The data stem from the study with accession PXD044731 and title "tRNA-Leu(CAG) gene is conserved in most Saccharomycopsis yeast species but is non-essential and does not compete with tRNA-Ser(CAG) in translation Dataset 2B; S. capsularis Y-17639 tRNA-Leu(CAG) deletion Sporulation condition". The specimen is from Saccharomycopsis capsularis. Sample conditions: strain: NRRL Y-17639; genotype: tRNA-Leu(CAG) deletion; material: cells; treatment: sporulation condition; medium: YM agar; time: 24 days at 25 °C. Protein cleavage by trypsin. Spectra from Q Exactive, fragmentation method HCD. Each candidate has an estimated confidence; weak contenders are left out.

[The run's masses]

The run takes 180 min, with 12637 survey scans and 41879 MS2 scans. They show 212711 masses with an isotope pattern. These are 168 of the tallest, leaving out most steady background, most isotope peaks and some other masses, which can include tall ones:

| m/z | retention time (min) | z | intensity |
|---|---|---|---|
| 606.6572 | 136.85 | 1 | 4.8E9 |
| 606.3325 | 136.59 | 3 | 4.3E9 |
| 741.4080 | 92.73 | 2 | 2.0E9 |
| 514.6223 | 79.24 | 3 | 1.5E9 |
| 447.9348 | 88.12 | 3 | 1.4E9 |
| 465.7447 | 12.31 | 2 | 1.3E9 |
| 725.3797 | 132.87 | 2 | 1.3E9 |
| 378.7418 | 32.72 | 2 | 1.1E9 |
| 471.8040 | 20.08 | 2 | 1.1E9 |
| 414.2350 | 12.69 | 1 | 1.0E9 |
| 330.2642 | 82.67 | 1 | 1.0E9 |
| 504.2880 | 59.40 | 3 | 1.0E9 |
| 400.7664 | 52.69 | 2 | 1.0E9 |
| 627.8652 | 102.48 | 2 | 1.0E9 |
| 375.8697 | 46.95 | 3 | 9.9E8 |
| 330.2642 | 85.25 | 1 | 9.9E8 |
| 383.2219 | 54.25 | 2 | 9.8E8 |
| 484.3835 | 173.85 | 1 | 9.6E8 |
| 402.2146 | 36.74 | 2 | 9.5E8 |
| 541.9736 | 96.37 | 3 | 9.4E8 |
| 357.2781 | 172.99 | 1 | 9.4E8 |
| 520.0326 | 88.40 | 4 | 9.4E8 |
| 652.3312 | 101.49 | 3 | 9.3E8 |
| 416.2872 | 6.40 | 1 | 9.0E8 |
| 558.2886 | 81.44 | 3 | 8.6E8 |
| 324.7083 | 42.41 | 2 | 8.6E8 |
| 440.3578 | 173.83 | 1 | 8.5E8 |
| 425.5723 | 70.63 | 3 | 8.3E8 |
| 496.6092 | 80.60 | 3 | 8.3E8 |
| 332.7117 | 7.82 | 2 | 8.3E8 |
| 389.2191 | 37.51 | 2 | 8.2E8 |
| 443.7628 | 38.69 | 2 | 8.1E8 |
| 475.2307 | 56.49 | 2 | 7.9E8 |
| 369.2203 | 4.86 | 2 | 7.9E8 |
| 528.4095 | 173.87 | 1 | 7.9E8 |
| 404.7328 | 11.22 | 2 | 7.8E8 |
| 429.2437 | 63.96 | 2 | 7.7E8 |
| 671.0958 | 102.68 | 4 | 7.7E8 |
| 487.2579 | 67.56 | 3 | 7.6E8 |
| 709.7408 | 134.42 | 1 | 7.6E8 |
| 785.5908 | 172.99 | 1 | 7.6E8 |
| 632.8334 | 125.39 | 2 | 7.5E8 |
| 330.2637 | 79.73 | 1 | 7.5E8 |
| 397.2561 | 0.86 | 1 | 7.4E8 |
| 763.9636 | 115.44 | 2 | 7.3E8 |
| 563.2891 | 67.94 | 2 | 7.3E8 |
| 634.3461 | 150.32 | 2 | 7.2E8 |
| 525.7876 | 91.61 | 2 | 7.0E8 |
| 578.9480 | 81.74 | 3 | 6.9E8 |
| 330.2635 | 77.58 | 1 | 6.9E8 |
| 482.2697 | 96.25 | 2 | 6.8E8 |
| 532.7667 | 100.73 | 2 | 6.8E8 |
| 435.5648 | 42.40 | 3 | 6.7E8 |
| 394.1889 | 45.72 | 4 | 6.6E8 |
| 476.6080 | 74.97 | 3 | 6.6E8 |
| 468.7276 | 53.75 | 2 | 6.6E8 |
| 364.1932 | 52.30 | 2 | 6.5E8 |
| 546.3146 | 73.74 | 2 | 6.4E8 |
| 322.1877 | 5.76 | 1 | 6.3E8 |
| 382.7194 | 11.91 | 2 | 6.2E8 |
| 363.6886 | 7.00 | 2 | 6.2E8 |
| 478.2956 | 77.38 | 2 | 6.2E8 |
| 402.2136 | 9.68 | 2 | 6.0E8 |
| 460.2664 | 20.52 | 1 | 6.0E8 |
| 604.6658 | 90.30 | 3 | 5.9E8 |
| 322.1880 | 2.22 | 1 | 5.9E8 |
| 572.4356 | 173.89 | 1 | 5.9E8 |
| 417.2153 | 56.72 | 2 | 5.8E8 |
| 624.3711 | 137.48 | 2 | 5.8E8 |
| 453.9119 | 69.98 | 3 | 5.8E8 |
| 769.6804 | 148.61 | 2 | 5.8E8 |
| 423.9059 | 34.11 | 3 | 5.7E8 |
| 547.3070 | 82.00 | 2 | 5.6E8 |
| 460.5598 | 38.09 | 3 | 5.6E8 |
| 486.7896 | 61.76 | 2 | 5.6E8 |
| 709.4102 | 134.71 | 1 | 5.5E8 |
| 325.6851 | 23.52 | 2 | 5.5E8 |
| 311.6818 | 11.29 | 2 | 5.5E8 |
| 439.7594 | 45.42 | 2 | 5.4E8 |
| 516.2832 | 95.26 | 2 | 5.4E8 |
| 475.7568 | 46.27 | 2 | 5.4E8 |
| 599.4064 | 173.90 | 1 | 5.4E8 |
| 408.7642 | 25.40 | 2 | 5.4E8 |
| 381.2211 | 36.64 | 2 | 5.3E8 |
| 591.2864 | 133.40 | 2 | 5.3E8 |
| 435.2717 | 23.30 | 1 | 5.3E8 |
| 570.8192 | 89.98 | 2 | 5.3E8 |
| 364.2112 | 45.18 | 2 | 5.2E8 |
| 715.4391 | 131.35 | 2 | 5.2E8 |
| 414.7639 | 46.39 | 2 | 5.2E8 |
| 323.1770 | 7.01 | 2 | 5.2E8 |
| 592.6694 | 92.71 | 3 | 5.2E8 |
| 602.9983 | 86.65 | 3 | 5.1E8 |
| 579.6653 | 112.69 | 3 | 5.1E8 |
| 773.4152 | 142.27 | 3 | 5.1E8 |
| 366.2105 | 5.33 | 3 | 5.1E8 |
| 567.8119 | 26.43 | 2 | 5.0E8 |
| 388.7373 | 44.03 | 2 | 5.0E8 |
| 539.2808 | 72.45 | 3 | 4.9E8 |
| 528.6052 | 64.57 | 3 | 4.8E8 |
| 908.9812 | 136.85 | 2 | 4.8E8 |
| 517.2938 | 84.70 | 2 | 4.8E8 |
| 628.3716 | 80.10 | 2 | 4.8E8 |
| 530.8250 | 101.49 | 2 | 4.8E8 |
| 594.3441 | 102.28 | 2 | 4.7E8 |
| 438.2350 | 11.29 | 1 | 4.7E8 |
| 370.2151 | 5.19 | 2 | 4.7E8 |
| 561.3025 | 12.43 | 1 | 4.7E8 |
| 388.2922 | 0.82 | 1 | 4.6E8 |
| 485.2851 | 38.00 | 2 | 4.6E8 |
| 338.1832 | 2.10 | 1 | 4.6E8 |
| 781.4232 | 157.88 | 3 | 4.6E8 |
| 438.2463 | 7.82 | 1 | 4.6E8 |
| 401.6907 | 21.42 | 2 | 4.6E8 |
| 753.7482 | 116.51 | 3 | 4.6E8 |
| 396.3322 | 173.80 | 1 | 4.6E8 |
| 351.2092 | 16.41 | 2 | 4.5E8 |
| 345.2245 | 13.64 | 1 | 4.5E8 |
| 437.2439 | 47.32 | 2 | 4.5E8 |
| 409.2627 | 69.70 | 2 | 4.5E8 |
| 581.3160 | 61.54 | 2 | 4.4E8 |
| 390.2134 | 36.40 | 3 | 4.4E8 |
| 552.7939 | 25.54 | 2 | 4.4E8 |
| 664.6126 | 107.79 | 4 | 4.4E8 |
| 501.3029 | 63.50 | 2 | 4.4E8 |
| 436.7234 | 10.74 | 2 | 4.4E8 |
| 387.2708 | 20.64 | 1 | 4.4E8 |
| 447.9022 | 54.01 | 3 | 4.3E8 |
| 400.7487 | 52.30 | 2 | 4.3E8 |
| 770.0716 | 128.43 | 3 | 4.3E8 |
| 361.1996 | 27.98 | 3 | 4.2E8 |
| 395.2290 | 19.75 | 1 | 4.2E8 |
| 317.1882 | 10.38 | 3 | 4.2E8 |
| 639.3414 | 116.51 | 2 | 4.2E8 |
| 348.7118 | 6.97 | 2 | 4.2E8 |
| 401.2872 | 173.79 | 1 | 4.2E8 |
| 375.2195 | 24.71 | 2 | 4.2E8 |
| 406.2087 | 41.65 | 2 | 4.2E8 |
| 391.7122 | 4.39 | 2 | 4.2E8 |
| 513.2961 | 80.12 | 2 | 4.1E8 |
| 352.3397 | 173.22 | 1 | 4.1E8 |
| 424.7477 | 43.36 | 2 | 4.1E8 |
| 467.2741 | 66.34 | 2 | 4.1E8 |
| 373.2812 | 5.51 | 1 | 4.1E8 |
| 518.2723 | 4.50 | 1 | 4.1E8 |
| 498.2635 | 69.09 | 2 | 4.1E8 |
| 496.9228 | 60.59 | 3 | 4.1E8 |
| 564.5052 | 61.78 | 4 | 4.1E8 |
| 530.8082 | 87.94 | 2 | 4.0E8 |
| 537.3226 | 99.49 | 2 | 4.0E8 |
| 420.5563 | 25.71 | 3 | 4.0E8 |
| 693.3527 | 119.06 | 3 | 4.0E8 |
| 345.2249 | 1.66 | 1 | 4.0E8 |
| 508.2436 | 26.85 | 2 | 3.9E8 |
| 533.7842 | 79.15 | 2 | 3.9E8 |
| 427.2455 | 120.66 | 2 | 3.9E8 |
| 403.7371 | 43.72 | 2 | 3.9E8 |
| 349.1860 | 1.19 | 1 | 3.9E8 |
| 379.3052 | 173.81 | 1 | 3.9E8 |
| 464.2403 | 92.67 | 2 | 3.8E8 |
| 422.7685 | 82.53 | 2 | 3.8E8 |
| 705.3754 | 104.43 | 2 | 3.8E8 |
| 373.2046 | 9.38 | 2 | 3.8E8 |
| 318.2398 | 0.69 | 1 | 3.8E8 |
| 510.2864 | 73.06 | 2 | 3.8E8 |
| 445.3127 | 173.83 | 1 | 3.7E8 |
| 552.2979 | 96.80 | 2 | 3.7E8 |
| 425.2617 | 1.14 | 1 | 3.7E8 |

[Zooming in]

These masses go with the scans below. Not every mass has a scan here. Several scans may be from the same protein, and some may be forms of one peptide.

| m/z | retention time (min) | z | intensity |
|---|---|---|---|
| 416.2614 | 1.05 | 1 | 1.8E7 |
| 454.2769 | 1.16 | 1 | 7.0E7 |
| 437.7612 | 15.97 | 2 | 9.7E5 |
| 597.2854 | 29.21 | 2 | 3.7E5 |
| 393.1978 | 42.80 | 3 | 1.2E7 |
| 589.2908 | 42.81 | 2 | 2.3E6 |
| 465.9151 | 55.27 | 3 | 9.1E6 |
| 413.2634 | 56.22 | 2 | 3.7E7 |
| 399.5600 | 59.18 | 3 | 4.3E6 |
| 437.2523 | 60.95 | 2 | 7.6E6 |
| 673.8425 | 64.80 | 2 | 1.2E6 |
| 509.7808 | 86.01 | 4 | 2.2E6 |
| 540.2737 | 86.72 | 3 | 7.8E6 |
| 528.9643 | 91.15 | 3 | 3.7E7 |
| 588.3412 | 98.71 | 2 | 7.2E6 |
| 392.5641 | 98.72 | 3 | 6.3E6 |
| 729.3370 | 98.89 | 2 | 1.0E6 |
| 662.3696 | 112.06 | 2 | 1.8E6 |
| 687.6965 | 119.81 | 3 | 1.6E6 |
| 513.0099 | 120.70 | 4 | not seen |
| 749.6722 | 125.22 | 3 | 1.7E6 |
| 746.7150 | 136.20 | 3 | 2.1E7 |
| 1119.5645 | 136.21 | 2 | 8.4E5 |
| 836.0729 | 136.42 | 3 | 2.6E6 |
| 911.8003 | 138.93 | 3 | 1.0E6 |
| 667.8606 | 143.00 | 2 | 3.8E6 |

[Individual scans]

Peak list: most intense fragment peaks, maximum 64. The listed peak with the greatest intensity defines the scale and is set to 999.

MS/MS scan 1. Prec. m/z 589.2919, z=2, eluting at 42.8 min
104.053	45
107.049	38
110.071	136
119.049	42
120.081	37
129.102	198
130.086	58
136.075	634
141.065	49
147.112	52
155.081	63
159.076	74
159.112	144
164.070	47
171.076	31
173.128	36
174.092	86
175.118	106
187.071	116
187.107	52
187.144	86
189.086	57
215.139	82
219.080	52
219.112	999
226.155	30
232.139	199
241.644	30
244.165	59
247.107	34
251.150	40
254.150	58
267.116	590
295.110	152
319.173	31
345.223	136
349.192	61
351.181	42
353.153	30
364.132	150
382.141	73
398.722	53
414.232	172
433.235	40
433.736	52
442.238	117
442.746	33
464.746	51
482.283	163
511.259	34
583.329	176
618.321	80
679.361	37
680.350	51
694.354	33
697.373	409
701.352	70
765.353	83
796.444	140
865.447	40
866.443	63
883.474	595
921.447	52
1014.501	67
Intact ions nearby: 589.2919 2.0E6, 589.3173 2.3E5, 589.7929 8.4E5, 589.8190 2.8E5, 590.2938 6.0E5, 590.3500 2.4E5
Ranking:
1. YMSVNTHLGR | 0.99
Interpreted peaks: 104.053 (imm(M)), 110.071 (imm(H)), 136.075 (imm(Y)), 159.112 (internal SV-CO), 175.118 (y1), 187.107 (internal SV), 219.080 (internal MS), 232.139 (y2), 251.150 (internal HL), 267.116 (a2), 295.110 (b2), 345.223 (y3), 349.192 (y6++), 353.153 (internal NTH), 364.132 (b3-H2O), 382.141 (b3), 398.722 (y7++), 433.235 (y8-H2O++), 442.238 (y8++), 482.283 (y4), 583.329 (y5), 679.361 (y6-H2O), 680.350 (y6-NH3), 697.373 (y6), 796.444 (y7), 865.447 (y8-H2O), 866.443 (y8-NH3), 883.474 (y8), 1014.501 (y9)

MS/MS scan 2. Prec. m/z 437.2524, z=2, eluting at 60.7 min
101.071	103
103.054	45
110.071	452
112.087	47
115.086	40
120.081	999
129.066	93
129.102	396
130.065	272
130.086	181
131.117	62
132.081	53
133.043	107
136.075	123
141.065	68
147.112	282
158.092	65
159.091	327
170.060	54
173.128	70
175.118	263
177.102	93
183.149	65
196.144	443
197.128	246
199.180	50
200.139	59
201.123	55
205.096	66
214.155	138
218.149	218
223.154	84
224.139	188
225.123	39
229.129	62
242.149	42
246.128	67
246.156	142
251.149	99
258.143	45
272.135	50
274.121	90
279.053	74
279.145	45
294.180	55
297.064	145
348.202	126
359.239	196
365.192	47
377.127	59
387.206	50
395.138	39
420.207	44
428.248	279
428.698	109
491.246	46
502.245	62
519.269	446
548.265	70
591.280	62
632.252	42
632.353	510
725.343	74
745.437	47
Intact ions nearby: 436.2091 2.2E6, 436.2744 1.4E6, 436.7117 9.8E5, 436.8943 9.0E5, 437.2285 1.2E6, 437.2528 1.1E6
Ranking:
1. QLLC[+57.0215]LAR | 0.99
Interpreted peaks: 101.071 (a1), 112.087 (imm(R-NH3)), 133.043 (imm(C(cam))), 158.092 (y1-NH3), 175.118 (y1), 214.155 (a2), 224.139 (b2-H2O), 225.123 (b2-NH3), 229.129 (y2-NH3), 242.149 (b2), 246.156 (y2), 359.239 (y3), 387.206 (internal LLC[+57.0215]), 428.248 (p-H2O++), 502.245 (y4-NH3), 519.269 (y4), 632.353 (y5), 745.437 (y6)

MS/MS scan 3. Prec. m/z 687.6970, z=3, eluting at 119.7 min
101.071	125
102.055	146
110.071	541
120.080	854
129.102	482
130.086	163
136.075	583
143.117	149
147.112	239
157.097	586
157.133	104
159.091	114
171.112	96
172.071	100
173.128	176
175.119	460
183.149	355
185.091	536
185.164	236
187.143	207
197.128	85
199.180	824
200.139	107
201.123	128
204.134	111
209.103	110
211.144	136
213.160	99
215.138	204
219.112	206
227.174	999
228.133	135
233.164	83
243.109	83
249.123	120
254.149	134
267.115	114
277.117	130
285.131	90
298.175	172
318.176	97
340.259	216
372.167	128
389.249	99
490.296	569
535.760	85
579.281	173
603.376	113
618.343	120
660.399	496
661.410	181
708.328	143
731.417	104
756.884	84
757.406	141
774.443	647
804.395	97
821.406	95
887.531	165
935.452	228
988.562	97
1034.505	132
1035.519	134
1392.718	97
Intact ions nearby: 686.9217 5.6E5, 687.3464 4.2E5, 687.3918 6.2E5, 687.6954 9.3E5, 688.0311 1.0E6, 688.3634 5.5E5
Ranking:
1. SPIYAHFQETLNGITTIR | 0.99
Interpreted peaks: 101.071 (imm(Q)), 102.055 (imm(E)), 110.071 (imm(H)), 120.080 (imm(F)), 136.075 (imm(Y)), 143.117 (internal GI-CO), 157.097 (a2), 171.112 (internal GI), 172.071 (internal NG), 175.119 (y1), 183.149 (internal PI-CO), 185.091 (b2), 187.143 (internal TL-CO), 197.128 (internal TL-H2O), 200.139 (internal LN-CO), 209.103 (internal AH), 211.144 (internal PI), 215.138 (internal TL), 228.133 (internal LN), 285.131 (internal HF), 298.175 (b3), 372.167 (internal YAH), 389.249 (y3), 490.296 (y4), 603.376 (y5), 660.399 (y6), 756.884 (y13-NH3++), 774.443 (y7), 887.531 (y8)

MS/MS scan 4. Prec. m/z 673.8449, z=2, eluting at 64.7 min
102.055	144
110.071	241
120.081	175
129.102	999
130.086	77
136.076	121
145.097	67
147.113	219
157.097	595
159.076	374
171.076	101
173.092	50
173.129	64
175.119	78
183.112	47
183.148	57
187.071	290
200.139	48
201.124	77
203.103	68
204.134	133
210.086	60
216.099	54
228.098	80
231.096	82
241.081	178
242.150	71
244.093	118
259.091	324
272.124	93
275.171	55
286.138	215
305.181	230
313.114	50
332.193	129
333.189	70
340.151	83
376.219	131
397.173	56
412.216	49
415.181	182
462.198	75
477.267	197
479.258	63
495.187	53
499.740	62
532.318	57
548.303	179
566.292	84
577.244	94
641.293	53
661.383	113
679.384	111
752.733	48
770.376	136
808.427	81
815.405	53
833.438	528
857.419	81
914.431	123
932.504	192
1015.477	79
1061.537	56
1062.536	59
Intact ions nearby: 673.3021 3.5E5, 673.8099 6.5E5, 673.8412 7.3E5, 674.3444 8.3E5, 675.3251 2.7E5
Ranking:
1. GVEEVGDLATATGK | 0.99
Interpreted peaks: 102.055 (imm(E)), 129.102 (a2), 130.086 (y1-NH3), 145.097 (internal AT-CO), 147.113 (y1), 157.097 (b2), 159.076 (internal TG), 173.092 (internal AT), 204.134 (y2), 231.096 (internal EE-CO), 241.081 (internal EE-H2O), 259.091 (internal EE), 272.124 (internal VGD), 286.138 (b3), 305.181 (y3), 376.219 (y4), 397.173 (b4-H2O), 415.181 (b4), 477.267 (y5), 548.303 (y6), 661.383 (y7), 833.438 (y9), 932.504 (y10), 1061.537 (y11), 1062.536 (y11 iso1)

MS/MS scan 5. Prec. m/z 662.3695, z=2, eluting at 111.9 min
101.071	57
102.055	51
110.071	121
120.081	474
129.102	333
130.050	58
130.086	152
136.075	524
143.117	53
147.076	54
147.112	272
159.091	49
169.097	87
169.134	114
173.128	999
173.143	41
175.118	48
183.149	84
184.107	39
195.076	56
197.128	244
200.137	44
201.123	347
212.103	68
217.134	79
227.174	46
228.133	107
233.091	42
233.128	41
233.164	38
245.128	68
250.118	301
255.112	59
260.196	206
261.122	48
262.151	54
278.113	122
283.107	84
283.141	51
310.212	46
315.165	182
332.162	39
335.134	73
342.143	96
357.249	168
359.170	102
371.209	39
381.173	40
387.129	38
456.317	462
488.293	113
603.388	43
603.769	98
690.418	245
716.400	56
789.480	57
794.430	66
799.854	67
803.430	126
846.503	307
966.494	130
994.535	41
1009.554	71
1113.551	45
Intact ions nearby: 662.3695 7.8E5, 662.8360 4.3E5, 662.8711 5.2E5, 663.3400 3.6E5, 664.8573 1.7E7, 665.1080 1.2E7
Ranking:
1. SLNYGVSFPVLK | 0.99
Interpreted peaks: 120.081 (imm(F)), 129.102 (y1-H2O), 130.086 (y1-NH3), 136.075 (imm(Y)), 147.112 (y1), 169.134 (internal PV-CO), 173.128 (a2), 197.128 (internal PV), 200.137 (internal LN-CO), 201.123 (b2), 217.134 (internal FP-CO), 228.133 (internal LN), 245.128 (internal FP), 250.118 (internal NY-CO), 260.196 (y2), 278.113 (internal NY), 310.212 (internal PVL), 315.165 (b3), 332.162 (internal SFP), 335.134 (internal NYG), 456.317 (y4), 603.388 (y5), 690.418 (y6), 789.480 (y7), 846.503 (y8)

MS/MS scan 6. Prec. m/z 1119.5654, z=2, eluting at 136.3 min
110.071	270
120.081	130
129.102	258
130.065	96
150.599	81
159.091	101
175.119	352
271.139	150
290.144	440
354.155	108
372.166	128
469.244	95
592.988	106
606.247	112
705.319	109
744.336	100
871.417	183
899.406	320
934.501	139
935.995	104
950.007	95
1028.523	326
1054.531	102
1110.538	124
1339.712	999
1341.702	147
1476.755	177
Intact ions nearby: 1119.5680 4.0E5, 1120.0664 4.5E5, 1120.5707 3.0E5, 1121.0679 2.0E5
Ranking:
1. GVNWASFHPTLPLIVSGGDDR | 0.90
Interpreted peaks: 110.071 (imm(H)), 120.081 (imm(F)), 129.102 (a2), 159.091 (imm(W)), 175.119 (y1), 271.139 (b3), 290.144 (y2), 372.166 (internal NWA), 606.247 (y6), 705.319 (y7), 744.336 (b7-H2O), 871.417 (a8), 899.406 (b8), 1028.523 (y10), 1110.538 (p-H2O++), 1339.712 (y13), 1476.755 (y14)

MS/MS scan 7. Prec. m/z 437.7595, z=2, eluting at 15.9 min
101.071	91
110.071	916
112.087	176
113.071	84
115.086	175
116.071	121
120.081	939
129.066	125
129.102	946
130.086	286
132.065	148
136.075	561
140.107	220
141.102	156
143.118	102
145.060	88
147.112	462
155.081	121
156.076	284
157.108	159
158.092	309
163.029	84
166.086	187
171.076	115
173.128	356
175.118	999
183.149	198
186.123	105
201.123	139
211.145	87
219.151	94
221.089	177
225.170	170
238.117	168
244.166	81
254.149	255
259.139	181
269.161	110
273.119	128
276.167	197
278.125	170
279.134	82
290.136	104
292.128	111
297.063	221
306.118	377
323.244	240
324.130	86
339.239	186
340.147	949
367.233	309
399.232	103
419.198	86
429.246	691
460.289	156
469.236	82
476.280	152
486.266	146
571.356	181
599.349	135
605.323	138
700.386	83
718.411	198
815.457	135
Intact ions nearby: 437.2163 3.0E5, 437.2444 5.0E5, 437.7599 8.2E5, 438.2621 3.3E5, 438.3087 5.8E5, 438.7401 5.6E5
Ranking:
1. RLESITR | 0.99
Interpreted peaks: 112.087 (imm(R-NH3)), 157.108 (y1-H2O), 158.092 (y1-NH3), 175.118 (y1), 259.139 (y2-NH3), 276.167 (y2), 399.232 (b3), 429.246 (p-NH3++), 469.236 (b4-NH3), 476.280 (y4), 486.266 (b4), 571.356 (a5), 599.349 (b5), 605.323 (y5), 700.386 (b6), 718.411 (y6)

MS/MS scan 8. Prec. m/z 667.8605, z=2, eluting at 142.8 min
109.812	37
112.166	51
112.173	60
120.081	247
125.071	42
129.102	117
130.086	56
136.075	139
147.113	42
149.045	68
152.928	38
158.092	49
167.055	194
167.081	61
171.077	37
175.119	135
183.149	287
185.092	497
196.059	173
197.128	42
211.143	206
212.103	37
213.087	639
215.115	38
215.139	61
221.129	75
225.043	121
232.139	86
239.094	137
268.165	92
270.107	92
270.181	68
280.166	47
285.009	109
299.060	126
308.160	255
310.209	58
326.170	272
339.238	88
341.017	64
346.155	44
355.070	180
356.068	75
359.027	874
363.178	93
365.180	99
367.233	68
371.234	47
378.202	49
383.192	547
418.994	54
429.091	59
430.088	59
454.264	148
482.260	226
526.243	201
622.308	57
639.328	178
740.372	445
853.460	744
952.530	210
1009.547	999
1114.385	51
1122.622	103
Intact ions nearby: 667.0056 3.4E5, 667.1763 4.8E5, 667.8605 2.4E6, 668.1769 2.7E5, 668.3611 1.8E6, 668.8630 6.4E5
Ranking:
1. DPIGVITLYMGR | 0.99
Interpreted peaks: 136.075 (imm(Y)), 158.092 (y1-NH3), 175.119 (y1), 183.149 (internal PI-CO), 185.092 (a2), 197.128 (internal IT-H2O), 211.143 (internal PI), 213.087 (b2), 215.115 (y2-NH3), 215.139 (internal IT), 232.139 (y2), 268.165 (internal PIG), 270.181 (internal IGV), 308.160 (b3-H2O), 326.170 (b3), 346.155 (y3-NH3), 363.178 (y3), 365.180 (b4-H2O), 367.233 (internal PIGV), 378.202 (internal TLY), 383.192 (b4), 454.264 (a5), 482.260 (b5), 526.243 (y4), 622.308 (y5-NH3), 639.328 (y5), 740.372 (y6), 853.460 (y7), 952.530 (y8), 1009.547 (y9), 1122.622 (y10)

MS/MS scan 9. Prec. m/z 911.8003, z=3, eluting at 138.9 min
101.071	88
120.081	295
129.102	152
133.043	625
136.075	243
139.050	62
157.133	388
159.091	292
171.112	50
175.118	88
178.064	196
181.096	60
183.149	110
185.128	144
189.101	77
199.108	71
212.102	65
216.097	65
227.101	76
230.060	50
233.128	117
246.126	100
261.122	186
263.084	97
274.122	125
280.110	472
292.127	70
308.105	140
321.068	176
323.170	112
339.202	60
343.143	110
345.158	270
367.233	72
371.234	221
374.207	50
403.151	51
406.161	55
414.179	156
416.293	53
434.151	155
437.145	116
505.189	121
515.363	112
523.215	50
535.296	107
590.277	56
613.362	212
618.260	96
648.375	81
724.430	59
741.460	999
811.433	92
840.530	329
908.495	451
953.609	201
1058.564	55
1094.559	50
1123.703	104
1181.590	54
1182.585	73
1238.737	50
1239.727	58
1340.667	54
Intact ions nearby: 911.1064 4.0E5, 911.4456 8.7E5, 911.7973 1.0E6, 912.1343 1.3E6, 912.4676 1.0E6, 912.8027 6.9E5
Ranking:
1. ALC[+57.0215]C[+57.0215]ILENYQTEDGIIVPEVLRK | 0.99
Interpreted peaks: 101.071 (imm(Q)), 129.102 (y1-H2O), 133.043 (imm(C(cam))), 136.075 (imm(Y)), 157.133 (a2), 185.128 (b2), 345.158 (b3), 371.234 (y6++), 416.293 (y3), 434.151 (internal LC[+57.0215]C[+57.0215]), 505.189 (b4), 515.363 (y4), 724.430 (y6-NH3), 741.460 (y6), 840.530 (y7), 953.609 (y8), 1058.564 (y18++), 1123.703 (y10), 1238.737 (y11)

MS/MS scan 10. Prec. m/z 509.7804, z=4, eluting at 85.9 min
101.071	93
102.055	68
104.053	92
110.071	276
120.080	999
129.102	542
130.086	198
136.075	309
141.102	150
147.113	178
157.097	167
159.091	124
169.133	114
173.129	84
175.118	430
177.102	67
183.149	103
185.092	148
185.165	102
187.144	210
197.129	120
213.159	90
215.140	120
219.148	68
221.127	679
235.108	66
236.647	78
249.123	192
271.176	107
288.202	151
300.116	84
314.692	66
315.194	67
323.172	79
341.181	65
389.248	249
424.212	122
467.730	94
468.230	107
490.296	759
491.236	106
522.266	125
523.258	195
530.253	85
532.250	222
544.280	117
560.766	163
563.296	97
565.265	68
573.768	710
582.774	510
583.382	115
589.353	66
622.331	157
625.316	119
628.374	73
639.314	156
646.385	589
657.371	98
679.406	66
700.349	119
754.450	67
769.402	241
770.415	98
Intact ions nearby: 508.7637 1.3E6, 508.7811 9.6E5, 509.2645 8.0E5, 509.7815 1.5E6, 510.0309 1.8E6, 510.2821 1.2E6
Ranking:
1. SPIHQHFSETLIGVTTIR | 0.99
Interpreted peaks: 101.071 (imm(Q)), 102.055 (imm(E)), 110.071 (imm(H)), 120.080 (imm(F)), 157.097 (a2), 175.118 (y1), 185.092 (b2), 187.144 (internal TL-CO), 197.129 (internal TL-H2O), 215.140 (internal TL), 235.108 (internal FS), 236.647 (y4-H2O++), 271.176 (y2-NH3), 288.202 (y2), 314.692 (y6-H2O++), 389.248 (y3), 424.212 (b7++), 467.730 (b8++), 468.230 (b8++ iso1), 490.296 (y4), 532.250 (b9++), 563.296 (b5), 573.768 (b10-H2O++), 582.774 (b10++), 628.374 (y6-H2O), 639.314 (b11++), 646.385 (y6), 700.349 (b6)

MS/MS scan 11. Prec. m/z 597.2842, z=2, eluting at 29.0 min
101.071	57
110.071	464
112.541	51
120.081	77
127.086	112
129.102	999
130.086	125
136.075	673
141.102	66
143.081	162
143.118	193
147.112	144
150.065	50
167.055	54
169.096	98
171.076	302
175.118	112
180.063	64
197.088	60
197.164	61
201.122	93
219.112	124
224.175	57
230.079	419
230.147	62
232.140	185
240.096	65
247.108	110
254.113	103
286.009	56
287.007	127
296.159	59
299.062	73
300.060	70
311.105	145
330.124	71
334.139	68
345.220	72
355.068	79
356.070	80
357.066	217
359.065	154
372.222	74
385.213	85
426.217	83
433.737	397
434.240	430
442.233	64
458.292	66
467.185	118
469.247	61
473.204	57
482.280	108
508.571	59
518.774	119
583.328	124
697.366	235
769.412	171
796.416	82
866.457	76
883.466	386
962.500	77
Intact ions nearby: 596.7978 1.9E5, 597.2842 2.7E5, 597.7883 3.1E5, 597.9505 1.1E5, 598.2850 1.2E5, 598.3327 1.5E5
Against scan 1, the neutral mass is about 15.98 Da heavier. Shared peaks include scan 1's y1, y2, y3, y4, y5, y6, y8 and y8++.
Ranking:
1. YM[+15.9949]SVNTHLGR | 0.90
Interpreted peaks: 110.071 (imm(H)), 136.075 (imm(Y)), 175.118 (y1), 232.140 (y2), 247.108 (b2-CH4SO), 311.105 (b2), 334.139 (b3-CH4SO), 345.220 (y3), 442.233 (y8++), 473.204 (b8-NH3++), 482.280 (y4), 583.328 (y5), 697.366 (y6), 866.457 (y8-NH3), 883.466 (y8)

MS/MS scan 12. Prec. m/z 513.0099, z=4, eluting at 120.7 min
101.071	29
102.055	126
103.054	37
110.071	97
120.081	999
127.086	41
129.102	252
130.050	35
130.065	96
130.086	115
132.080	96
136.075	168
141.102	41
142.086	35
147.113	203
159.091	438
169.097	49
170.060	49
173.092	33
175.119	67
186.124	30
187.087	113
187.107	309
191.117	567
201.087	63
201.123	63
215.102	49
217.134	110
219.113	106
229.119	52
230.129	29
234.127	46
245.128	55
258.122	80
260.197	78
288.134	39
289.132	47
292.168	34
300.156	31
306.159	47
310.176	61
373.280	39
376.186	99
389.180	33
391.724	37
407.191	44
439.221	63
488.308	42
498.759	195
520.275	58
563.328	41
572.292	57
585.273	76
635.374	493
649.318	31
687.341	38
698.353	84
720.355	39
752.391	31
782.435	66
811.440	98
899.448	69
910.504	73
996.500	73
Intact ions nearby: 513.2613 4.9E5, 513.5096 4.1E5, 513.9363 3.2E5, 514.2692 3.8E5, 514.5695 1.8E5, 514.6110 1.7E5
Ranking:
1. KYDLEAWFPFQK[+57.0215]EYK | 0.70
Interpreted peaks: 101.071 (imm(Q)), 102.055 (imm(E)), 120.081 (imm(F)), 129.102 (y1-H2O), 130.086 (y1-NH3), 136.075 (imm(Y)), 147.113 (y1), 159.091 (imm(W)), 292.168 (b2), 310.176 (y2), 389.180 (b3-H2O), 407.191 (b3), 439.221 (y3), 498.759 (y7++), 520.275 (b4), 572.292 (y8++), 649.318 (b5), 687.341 (internal PFQK[+57.0215]E), 720.355 (b6), 752.391 (y5)

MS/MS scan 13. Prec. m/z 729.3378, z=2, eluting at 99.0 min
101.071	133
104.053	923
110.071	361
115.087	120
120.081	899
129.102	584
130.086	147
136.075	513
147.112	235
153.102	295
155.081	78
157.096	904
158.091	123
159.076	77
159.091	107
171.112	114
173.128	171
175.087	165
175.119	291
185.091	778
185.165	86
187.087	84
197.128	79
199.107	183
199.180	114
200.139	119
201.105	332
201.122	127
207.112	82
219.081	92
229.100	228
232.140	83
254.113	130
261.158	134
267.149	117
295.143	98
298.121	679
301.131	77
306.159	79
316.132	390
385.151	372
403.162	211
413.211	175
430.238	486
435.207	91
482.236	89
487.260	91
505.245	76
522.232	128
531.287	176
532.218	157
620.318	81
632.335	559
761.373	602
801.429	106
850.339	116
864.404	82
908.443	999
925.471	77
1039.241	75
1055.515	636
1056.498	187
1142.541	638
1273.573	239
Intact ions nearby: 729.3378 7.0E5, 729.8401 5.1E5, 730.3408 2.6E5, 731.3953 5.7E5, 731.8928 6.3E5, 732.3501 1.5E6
Ranking:
1. SPMSFFETTPTGR | 0.99
Interpreted peaks: 104.053 (imm(M)), 120.081 (imm(F)), 157.096 (a2), 158.091 (y1-NH3), 159.076 (internal TG), 171.112 (internal TP-CO), 175.119 (y1), 185.091 (b2), 199.107 (internal TP), 201.105 (internal PM-CO), 219.081 (internal MS), 229.100 (internal PM), 232.140 (y2), 267.149 (internal FF-CO), 295.143 (internal FF), 298.121 (b3-H2O), 316.132 (b3), 385.151 (b4-H2O), 403.162 (b4), 413.211 (y4-NH3), 430.238 (y4), 531.287 (y5), 532.218 (b5-H2O), 632.335 (y6), 761.373 (y7), 908.443 (y8), 1055.515 (y9), 1142.541 (y10), 1273.573 (y11)

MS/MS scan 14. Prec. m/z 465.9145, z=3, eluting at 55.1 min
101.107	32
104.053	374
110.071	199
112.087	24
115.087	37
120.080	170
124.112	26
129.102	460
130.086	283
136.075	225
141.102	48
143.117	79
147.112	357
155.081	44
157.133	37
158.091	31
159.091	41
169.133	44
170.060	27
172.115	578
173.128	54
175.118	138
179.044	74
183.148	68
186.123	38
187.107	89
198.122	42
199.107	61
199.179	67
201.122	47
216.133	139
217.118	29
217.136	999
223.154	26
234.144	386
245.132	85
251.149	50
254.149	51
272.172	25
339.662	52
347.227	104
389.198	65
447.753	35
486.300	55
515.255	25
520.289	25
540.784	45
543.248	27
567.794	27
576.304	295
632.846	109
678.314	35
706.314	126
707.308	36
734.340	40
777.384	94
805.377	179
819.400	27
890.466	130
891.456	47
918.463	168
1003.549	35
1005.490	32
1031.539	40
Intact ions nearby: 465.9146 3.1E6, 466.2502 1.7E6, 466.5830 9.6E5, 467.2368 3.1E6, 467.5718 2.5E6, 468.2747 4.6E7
Ranking:
1. MIAADREYVLSK | 0.99
Interpreted peaks: 101.107 (imm(K)), 104.053 (imm(M)), 112.087 (imm(R-NH3)), 129.102 (y1-H2O), 130.086 (y1-NH3), 136.075 (imm(Y)), 147.112 (y1), 173.128 (internal LS-CO), 201.122 (internal LS), 216.133 (y2-H2O), 217.118 (y2-NH3), 217.136 (a2), 234.144 (y2), 245.132 (b2), 347.227 (y3), 447.753 (y7++), 540.784 (y9++), 567.794 (y10-NH3++), 576.304 (y10++), 632.846 (y11++)

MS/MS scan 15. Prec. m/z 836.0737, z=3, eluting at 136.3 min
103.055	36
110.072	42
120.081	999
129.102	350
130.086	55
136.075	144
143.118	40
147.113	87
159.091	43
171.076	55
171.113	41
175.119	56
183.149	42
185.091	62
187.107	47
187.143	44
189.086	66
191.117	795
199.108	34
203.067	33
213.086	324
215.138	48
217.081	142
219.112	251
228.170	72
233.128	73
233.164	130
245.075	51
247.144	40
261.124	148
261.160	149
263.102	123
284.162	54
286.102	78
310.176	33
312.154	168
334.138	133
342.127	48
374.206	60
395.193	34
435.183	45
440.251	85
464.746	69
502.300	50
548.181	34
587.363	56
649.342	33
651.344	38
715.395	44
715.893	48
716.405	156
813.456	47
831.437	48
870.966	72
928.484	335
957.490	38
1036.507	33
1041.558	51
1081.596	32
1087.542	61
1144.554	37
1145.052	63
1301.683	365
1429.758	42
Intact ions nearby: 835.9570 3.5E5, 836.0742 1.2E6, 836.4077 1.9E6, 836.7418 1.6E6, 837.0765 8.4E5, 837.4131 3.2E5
Ranking: no confident match

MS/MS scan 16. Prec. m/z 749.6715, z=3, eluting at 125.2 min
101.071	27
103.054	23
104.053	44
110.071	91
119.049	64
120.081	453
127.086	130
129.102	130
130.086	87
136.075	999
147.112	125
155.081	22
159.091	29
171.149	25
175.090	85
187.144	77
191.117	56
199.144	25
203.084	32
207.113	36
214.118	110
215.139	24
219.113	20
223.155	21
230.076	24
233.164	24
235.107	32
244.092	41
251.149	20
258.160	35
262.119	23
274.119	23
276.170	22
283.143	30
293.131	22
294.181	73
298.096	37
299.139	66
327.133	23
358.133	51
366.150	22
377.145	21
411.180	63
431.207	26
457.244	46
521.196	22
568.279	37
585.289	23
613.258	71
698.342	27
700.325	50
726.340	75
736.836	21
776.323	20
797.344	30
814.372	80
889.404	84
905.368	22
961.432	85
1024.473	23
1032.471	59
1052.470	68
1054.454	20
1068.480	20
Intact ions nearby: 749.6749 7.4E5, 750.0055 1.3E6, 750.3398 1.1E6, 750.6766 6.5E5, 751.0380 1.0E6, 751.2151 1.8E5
Ranking:
1. AMLC[+57.0215]HIYYYAFNN[+0.9840]QYFK | 0.55
2. AMLC[+57.0215]HIYYYAFNNQ[+0.9840]YFK | 0.40
Interpreted peaks for the leading candidate: 101.071 (imm(Q)), 104.053 (imm(M)), 110.071 (imm(H)), 120.081 (imm(F)), 129.102 (y1-H2O), 130.086 (y1-NH3), 136.075 (imm(Y)), 147.112 (y1), 175.090 (a2), 191.117 (internal AF-CO), 203.084 (b2), 207.113 (internal YA-CO), 219.113 (internal AF), 223.155 (internal HI-CO), 230.076 (internal NN[+0.9840]), 235.107 (internal YA), 244.092 (internal N[+0.9840]Q), 251.149 (internal HI), 262.119 (internal FN), 274.119 (internal LC[+57.0215]), 276.170 (y2-H2O), 294.181 (y2), 298.096 (internal C[+57.0215]H), 299.139 (internal YY-CO), 327.133 (internal YY), 358.133 (internal NN[+0.9840]Q), 377.145 (internal FNN[+0.9840]), 411.180 (internal LC[+57.0215]H), 457.244 (y3), 521.196 (internal NN[+0.9840]QY), 568.279 (y4-NH3), 613.258 (b5), 698.342 (a6), 700.325 (y5), 726.340 (b6), 797.344 (y6-NH3), 814.372 (y6), 889.404 (b7), 961.432 (y7), 1024.473 (a8), 1032.471 (y8), 1052.470 (b8)

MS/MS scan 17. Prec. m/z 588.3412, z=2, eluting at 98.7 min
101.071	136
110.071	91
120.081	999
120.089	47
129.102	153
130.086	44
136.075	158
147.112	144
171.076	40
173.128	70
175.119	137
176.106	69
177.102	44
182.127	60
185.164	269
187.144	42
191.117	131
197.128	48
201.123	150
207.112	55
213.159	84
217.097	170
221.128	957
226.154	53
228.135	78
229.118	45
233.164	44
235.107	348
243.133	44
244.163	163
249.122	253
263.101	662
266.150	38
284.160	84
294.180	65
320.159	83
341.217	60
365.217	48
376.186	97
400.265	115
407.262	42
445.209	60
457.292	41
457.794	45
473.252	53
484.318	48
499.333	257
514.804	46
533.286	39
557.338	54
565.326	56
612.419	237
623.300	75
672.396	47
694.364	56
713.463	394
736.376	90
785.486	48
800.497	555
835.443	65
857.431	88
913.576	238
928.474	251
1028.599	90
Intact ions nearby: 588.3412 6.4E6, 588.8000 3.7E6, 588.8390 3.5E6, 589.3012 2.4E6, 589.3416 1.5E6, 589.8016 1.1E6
Ranking:
1. FDLSTLVRPK | 0.99
Interpreted peaks: 120.081 (imm(F)), 129.102 (y1-H2O), 130.086 (y1-NH3), 147.112 (y1), 173.128 (internal LS-CO), 185.164 (internal LV-CO), 201.123 (internal LS), 213.159 (internal LV), 226.154 (y2-H2O), 229.118 (internal DL), 235.107 (a2), 244.163 (y2), 263.101 (b2), 376.186 (b3), 400.265 (y3), 445.209 (b4-H2O), 457.292 (y8++), 457.794 (y8++ iso1), 499.333 (y4), 514.804 (y9++), 612.419 (y5), 713.463 (y6), 800.497 (y7), 913.576 (y8), 1028.599 (y9)

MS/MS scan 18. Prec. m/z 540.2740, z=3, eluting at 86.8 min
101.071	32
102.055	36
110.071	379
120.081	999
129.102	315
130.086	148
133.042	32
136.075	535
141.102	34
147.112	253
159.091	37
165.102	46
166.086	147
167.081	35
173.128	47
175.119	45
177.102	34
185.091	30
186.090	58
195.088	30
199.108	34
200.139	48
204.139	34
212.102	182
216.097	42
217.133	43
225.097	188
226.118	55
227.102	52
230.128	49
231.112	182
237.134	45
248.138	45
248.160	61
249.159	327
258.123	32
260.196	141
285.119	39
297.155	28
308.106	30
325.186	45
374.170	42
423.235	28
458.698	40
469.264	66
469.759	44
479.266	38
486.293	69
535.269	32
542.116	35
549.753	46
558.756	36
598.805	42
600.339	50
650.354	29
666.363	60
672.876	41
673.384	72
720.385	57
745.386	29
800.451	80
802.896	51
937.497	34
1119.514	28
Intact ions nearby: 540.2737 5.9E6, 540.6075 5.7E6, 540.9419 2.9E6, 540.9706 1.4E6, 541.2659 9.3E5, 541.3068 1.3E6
Ranking:
1. QFFC[+57.0215]VHGGLSPELK | 0.70
Interpreted peaks: 101.071 (a1), 102.055 (imm(E)), 110.071 (imm(H)), 120.081 (imm(F)), 129.102 (y1-H2O), 130.086 (y1-NH3), 133.042 (imm(C(cam))), 147.112 (y1), 248.138 (a2), 258.123 (b2-H2O), 260.196 (y2), 458.698 (b8-NH3++), 469.264 (y9++), 486.293 (y4), 558.756 (b10-NH3++), 598.805 (y11++), 800.451 (y8), 937.497 (y9)

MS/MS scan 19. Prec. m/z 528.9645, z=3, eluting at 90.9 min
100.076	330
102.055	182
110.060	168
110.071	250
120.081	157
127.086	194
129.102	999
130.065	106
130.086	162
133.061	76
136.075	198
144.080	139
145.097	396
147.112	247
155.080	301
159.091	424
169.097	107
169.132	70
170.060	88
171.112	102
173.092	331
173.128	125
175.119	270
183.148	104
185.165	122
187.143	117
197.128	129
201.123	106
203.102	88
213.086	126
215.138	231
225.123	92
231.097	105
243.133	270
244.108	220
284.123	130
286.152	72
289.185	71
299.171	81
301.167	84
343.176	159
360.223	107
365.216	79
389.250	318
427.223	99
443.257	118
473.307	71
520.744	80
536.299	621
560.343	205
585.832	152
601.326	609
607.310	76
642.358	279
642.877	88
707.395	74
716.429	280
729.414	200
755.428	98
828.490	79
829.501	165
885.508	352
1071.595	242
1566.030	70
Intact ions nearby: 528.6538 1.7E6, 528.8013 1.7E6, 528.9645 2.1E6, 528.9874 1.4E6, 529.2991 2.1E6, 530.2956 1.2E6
Ranking:
1. ATELVWGVKPDLTR | 0.99
Interpreted peaks: 102.055 (imm(E)), 145.097 (a2), 155.080 (b2-H2O), 159.091 (imm(W)), 173.092 (b2), 175.119 (y1), 284.123 (b3-H2O), 301.167 (y5++), 343.176 (internal VWG), 365.216 (y6++), 389.250 (y3), 443.257 (y8++), 536.299 (y9++), 585.832 (y10++), 601.326 (y5), 729.414 (y6), 828.490 (y7), 885.508 (y8), 1071.595 (y9)

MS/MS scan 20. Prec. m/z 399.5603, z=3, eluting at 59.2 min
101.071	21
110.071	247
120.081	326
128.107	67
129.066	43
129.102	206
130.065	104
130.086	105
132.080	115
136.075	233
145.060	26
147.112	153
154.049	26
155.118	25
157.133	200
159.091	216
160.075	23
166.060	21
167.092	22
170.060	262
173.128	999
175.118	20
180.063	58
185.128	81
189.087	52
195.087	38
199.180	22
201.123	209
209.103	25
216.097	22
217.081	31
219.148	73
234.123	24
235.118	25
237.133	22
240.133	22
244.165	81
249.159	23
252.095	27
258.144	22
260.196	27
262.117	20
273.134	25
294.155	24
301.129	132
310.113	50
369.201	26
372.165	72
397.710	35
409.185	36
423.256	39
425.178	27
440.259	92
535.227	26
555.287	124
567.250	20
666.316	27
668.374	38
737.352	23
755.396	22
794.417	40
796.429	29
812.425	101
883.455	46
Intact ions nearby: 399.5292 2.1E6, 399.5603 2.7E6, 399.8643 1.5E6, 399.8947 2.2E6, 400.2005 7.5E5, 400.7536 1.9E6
Ranking:
1. SLLAGSLDGHVK | 0.99
Interpreted peaks: 101.071 (internal AG-CO), 110.071 (imm(H)), 129.066 (internal AG), 129.102 (y1-H2O), 130.086 (y1-NH3), 145.060 (internal GS), 147.112 (y1), 157.133 (internal LA-CO), 167.092 (internal GH-CO), 173.128 (a2), 185.128 (internal LA), 195.087 (internal GH), 201.123 (b2), 216.097 (internal AGS), 237.133 (internal HV), 240.133 (internal GSL-H2O), 258.144 (internal GSL), 294.155 (internal GHV), 310.113 (internal DGH), 369.201 (y7-H2O++), 397.710 (y8-H2O++), 409.185 (internal DGHV), 440.259 (y4), 555.287 (y5), 668.374 (y6), 755.396 (y7), 794.417 (y8-H2O), 796.429 (b9-H2O), 812.425 (y8), 883.455 (y9)

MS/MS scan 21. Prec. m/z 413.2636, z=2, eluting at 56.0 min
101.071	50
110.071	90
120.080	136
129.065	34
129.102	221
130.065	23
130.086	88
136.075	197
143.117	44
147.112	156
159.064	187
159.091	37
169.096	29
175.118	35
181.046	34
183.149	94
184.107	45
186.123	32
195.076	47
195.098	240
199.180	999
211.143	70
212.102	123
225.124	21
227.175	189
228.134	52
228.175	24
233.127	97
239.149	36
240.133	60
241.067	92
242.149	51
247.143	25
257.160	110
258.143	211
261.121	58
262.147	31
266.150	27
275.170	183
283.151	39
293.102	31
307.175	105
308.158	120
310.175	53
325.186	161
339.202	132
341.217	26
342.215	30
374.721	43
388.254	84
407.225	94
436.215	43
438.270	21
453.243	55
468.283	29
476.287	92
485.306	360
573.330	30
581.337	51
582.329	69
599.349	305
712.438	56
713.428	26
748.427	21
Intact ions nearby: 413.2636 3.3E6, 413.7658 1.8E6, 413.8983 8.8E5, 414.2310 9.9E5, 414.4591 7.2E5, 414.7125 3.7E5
Ranking:
1. IINPIQK | 0.50
2. LINPLQK | 0.50
Interpreted peaks for the leading candidate: 101.071 (imm(Q)), 129.102 (y1-H2O), 130.086 (y1-NH3), 147.112 (y1), 183.149 (internal PI-CO), 184.107 (internal NP-CO), 199.180 (a2), 211.143 (internal PI), 212.102 (internal NP), 227.175 (b2), 228.134 (internal IN), 242.149 (internal IQ), 257.160 (y2-H2O), 258.143 (y2-NH3), 275.170 (y2), 325.186 (internal INP), 339.202 (internal PIQ), 341.217 (b3), 388.254 (y3), 438.270 (b4), 453.243 (internal NPIQ), 468.283 (y4-NH3), 485.306 (y4), 599.349 (y5), 712.438 (y6)

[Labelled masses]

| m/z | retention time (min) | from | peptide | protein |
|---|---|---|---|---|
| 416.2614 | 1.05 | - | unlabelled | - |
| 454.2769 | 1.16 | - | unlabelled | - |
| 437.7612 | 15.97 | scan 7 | RLESITR | ATP-binding cassette glutathione S-conjugate transporter (A0AAV5QHA9) |
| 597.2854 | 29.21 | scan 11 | YM[+15.9949]SVNTHLGR | non-specific serine/threonine protein kinase (A0AAV5QNY8) |
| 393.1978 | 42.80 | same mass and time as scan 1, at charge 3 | YMSVNTHLGR | non-specific serine/threonine protein kinase (A0AAV5QNY8) |
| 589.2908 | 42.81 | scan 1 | YMSVNTHLGR | non-specific serine/threonine protein kinase (A0AAV5QNY8) |
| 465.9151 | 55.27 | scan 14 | MIAADREYVLSK | homocitrate synthase (A0AAV5QDG0) |
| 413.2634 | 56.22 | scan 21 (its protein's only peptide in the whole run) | IINPIQK (I or L uncertain) | Uncharacterized protein (A0AAV5QR62) (rests on one peptide) |
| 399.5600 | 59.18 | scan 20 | SLLAGSLDGHVK | SnoRNA-binding rRNA-processing protein (A0AAV5QFG2) |
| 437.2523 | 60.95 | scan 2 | QLLC[+57.0215]LAR | a variant or close relative of ATP-binding cassette glutathione S-conjugate transporter (A0AAV5QHA9) |
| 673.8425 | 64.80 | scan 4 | GVEEVGDLATATGK | serine--tRNA ligase (A0AAV5QRX1) |
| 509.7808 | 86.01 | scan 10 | SPIHQHFSETLIGVTTIR | a variant or close relative of ATP-binding cassette glutathione S-conjugate transporter (A0AAV5QHA9) |
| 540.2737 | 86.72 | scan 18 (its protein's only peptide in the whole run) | QFFC[+57.0215]VHGGLSPELK (uncertain) | Serine/threonine-protein phosphatase (A0AAV5QIH4), if the peptide is right (rests on one peptide) |
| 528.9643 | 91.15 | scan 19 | ATELVWGVKPDLTR | Metallodipeptidase (A0AAV5QEC6) |
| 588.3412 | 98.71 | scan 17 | FDLSTLVRPK | histidinol-phosphate transaminase (A0AAV5QMN8) |
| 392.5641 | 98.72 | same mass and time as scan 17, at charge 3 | FDLSTLVRPK | histidinol-phosphate transaminase (A0AAV5QMN8) |
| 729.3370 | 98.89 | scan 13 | SPMSFFETTPTGR | a variant or close relative of ATP-binding cassette glutathione S-conjugate transporter (A0AAV5QHA9) |
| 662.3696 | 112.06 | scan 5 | SLNYGVSFPVLK | Glutathione peroxidase (A0AAV5QT62) |
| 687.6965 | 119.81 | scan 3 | SPIYAHFQETLNGITTIR | ATP-binding cassette glutathione S-conjugate transporter (A0AAV5QHA9) |
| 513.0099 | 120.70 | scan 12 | KYDLEAWFPFQK[+57.0215]EYK (uncertain) | serine--tRNA ligase (A0AAV5QRX1), if the peptide is right |
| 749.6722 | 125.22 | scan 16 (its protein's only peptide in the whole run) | AMLC[+57.0215]HIYYYAFNN[+0.9840]QYFK (site uncertain) | NIP1 (rests on one peptide) |
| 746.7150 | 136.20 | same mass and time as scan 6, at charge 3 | GVNWASFHPTLPLIVSGGDDR | Coatomer subunit alpha (A0AAV5QF46) |
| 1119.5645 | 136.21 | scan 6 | GVNWASFHPTLPLIVSGGDDR | Coatomer subunit alpha (A0AAV5QF46) |
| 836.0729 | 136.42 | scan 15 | unlabelled | - |
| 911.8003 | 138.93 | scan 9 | ALC[+57.0215]C[+57.0215]ILENYQTEDGIIVPEVLRK | serine--tRNA ligase (A0AAV5QRX1) |
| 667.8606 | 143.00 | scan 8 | DPIGVITLYMGR | asparagine synthase (glutamine-hydrolyzing) (A0AAV5QWQ5) |

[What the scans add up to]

- Scans 2, 3, 7, 10 and 13: 5 peptides of ATP-binding cassette glutathione S-conjugate transporter (DASC09_013370, A0AAV5QHA9, Saccharomycopsis crataegensis) or of its close relatives.
- Scans 4 and 9: 2 peptides of serine--tRNA ligase (DASC09_045240, A0AAV5QRX1, Saccharomycopsis crataegensis). These scans cover residues 135-148 and 411-433 of its 462 residues. Scan 12 may belong here too.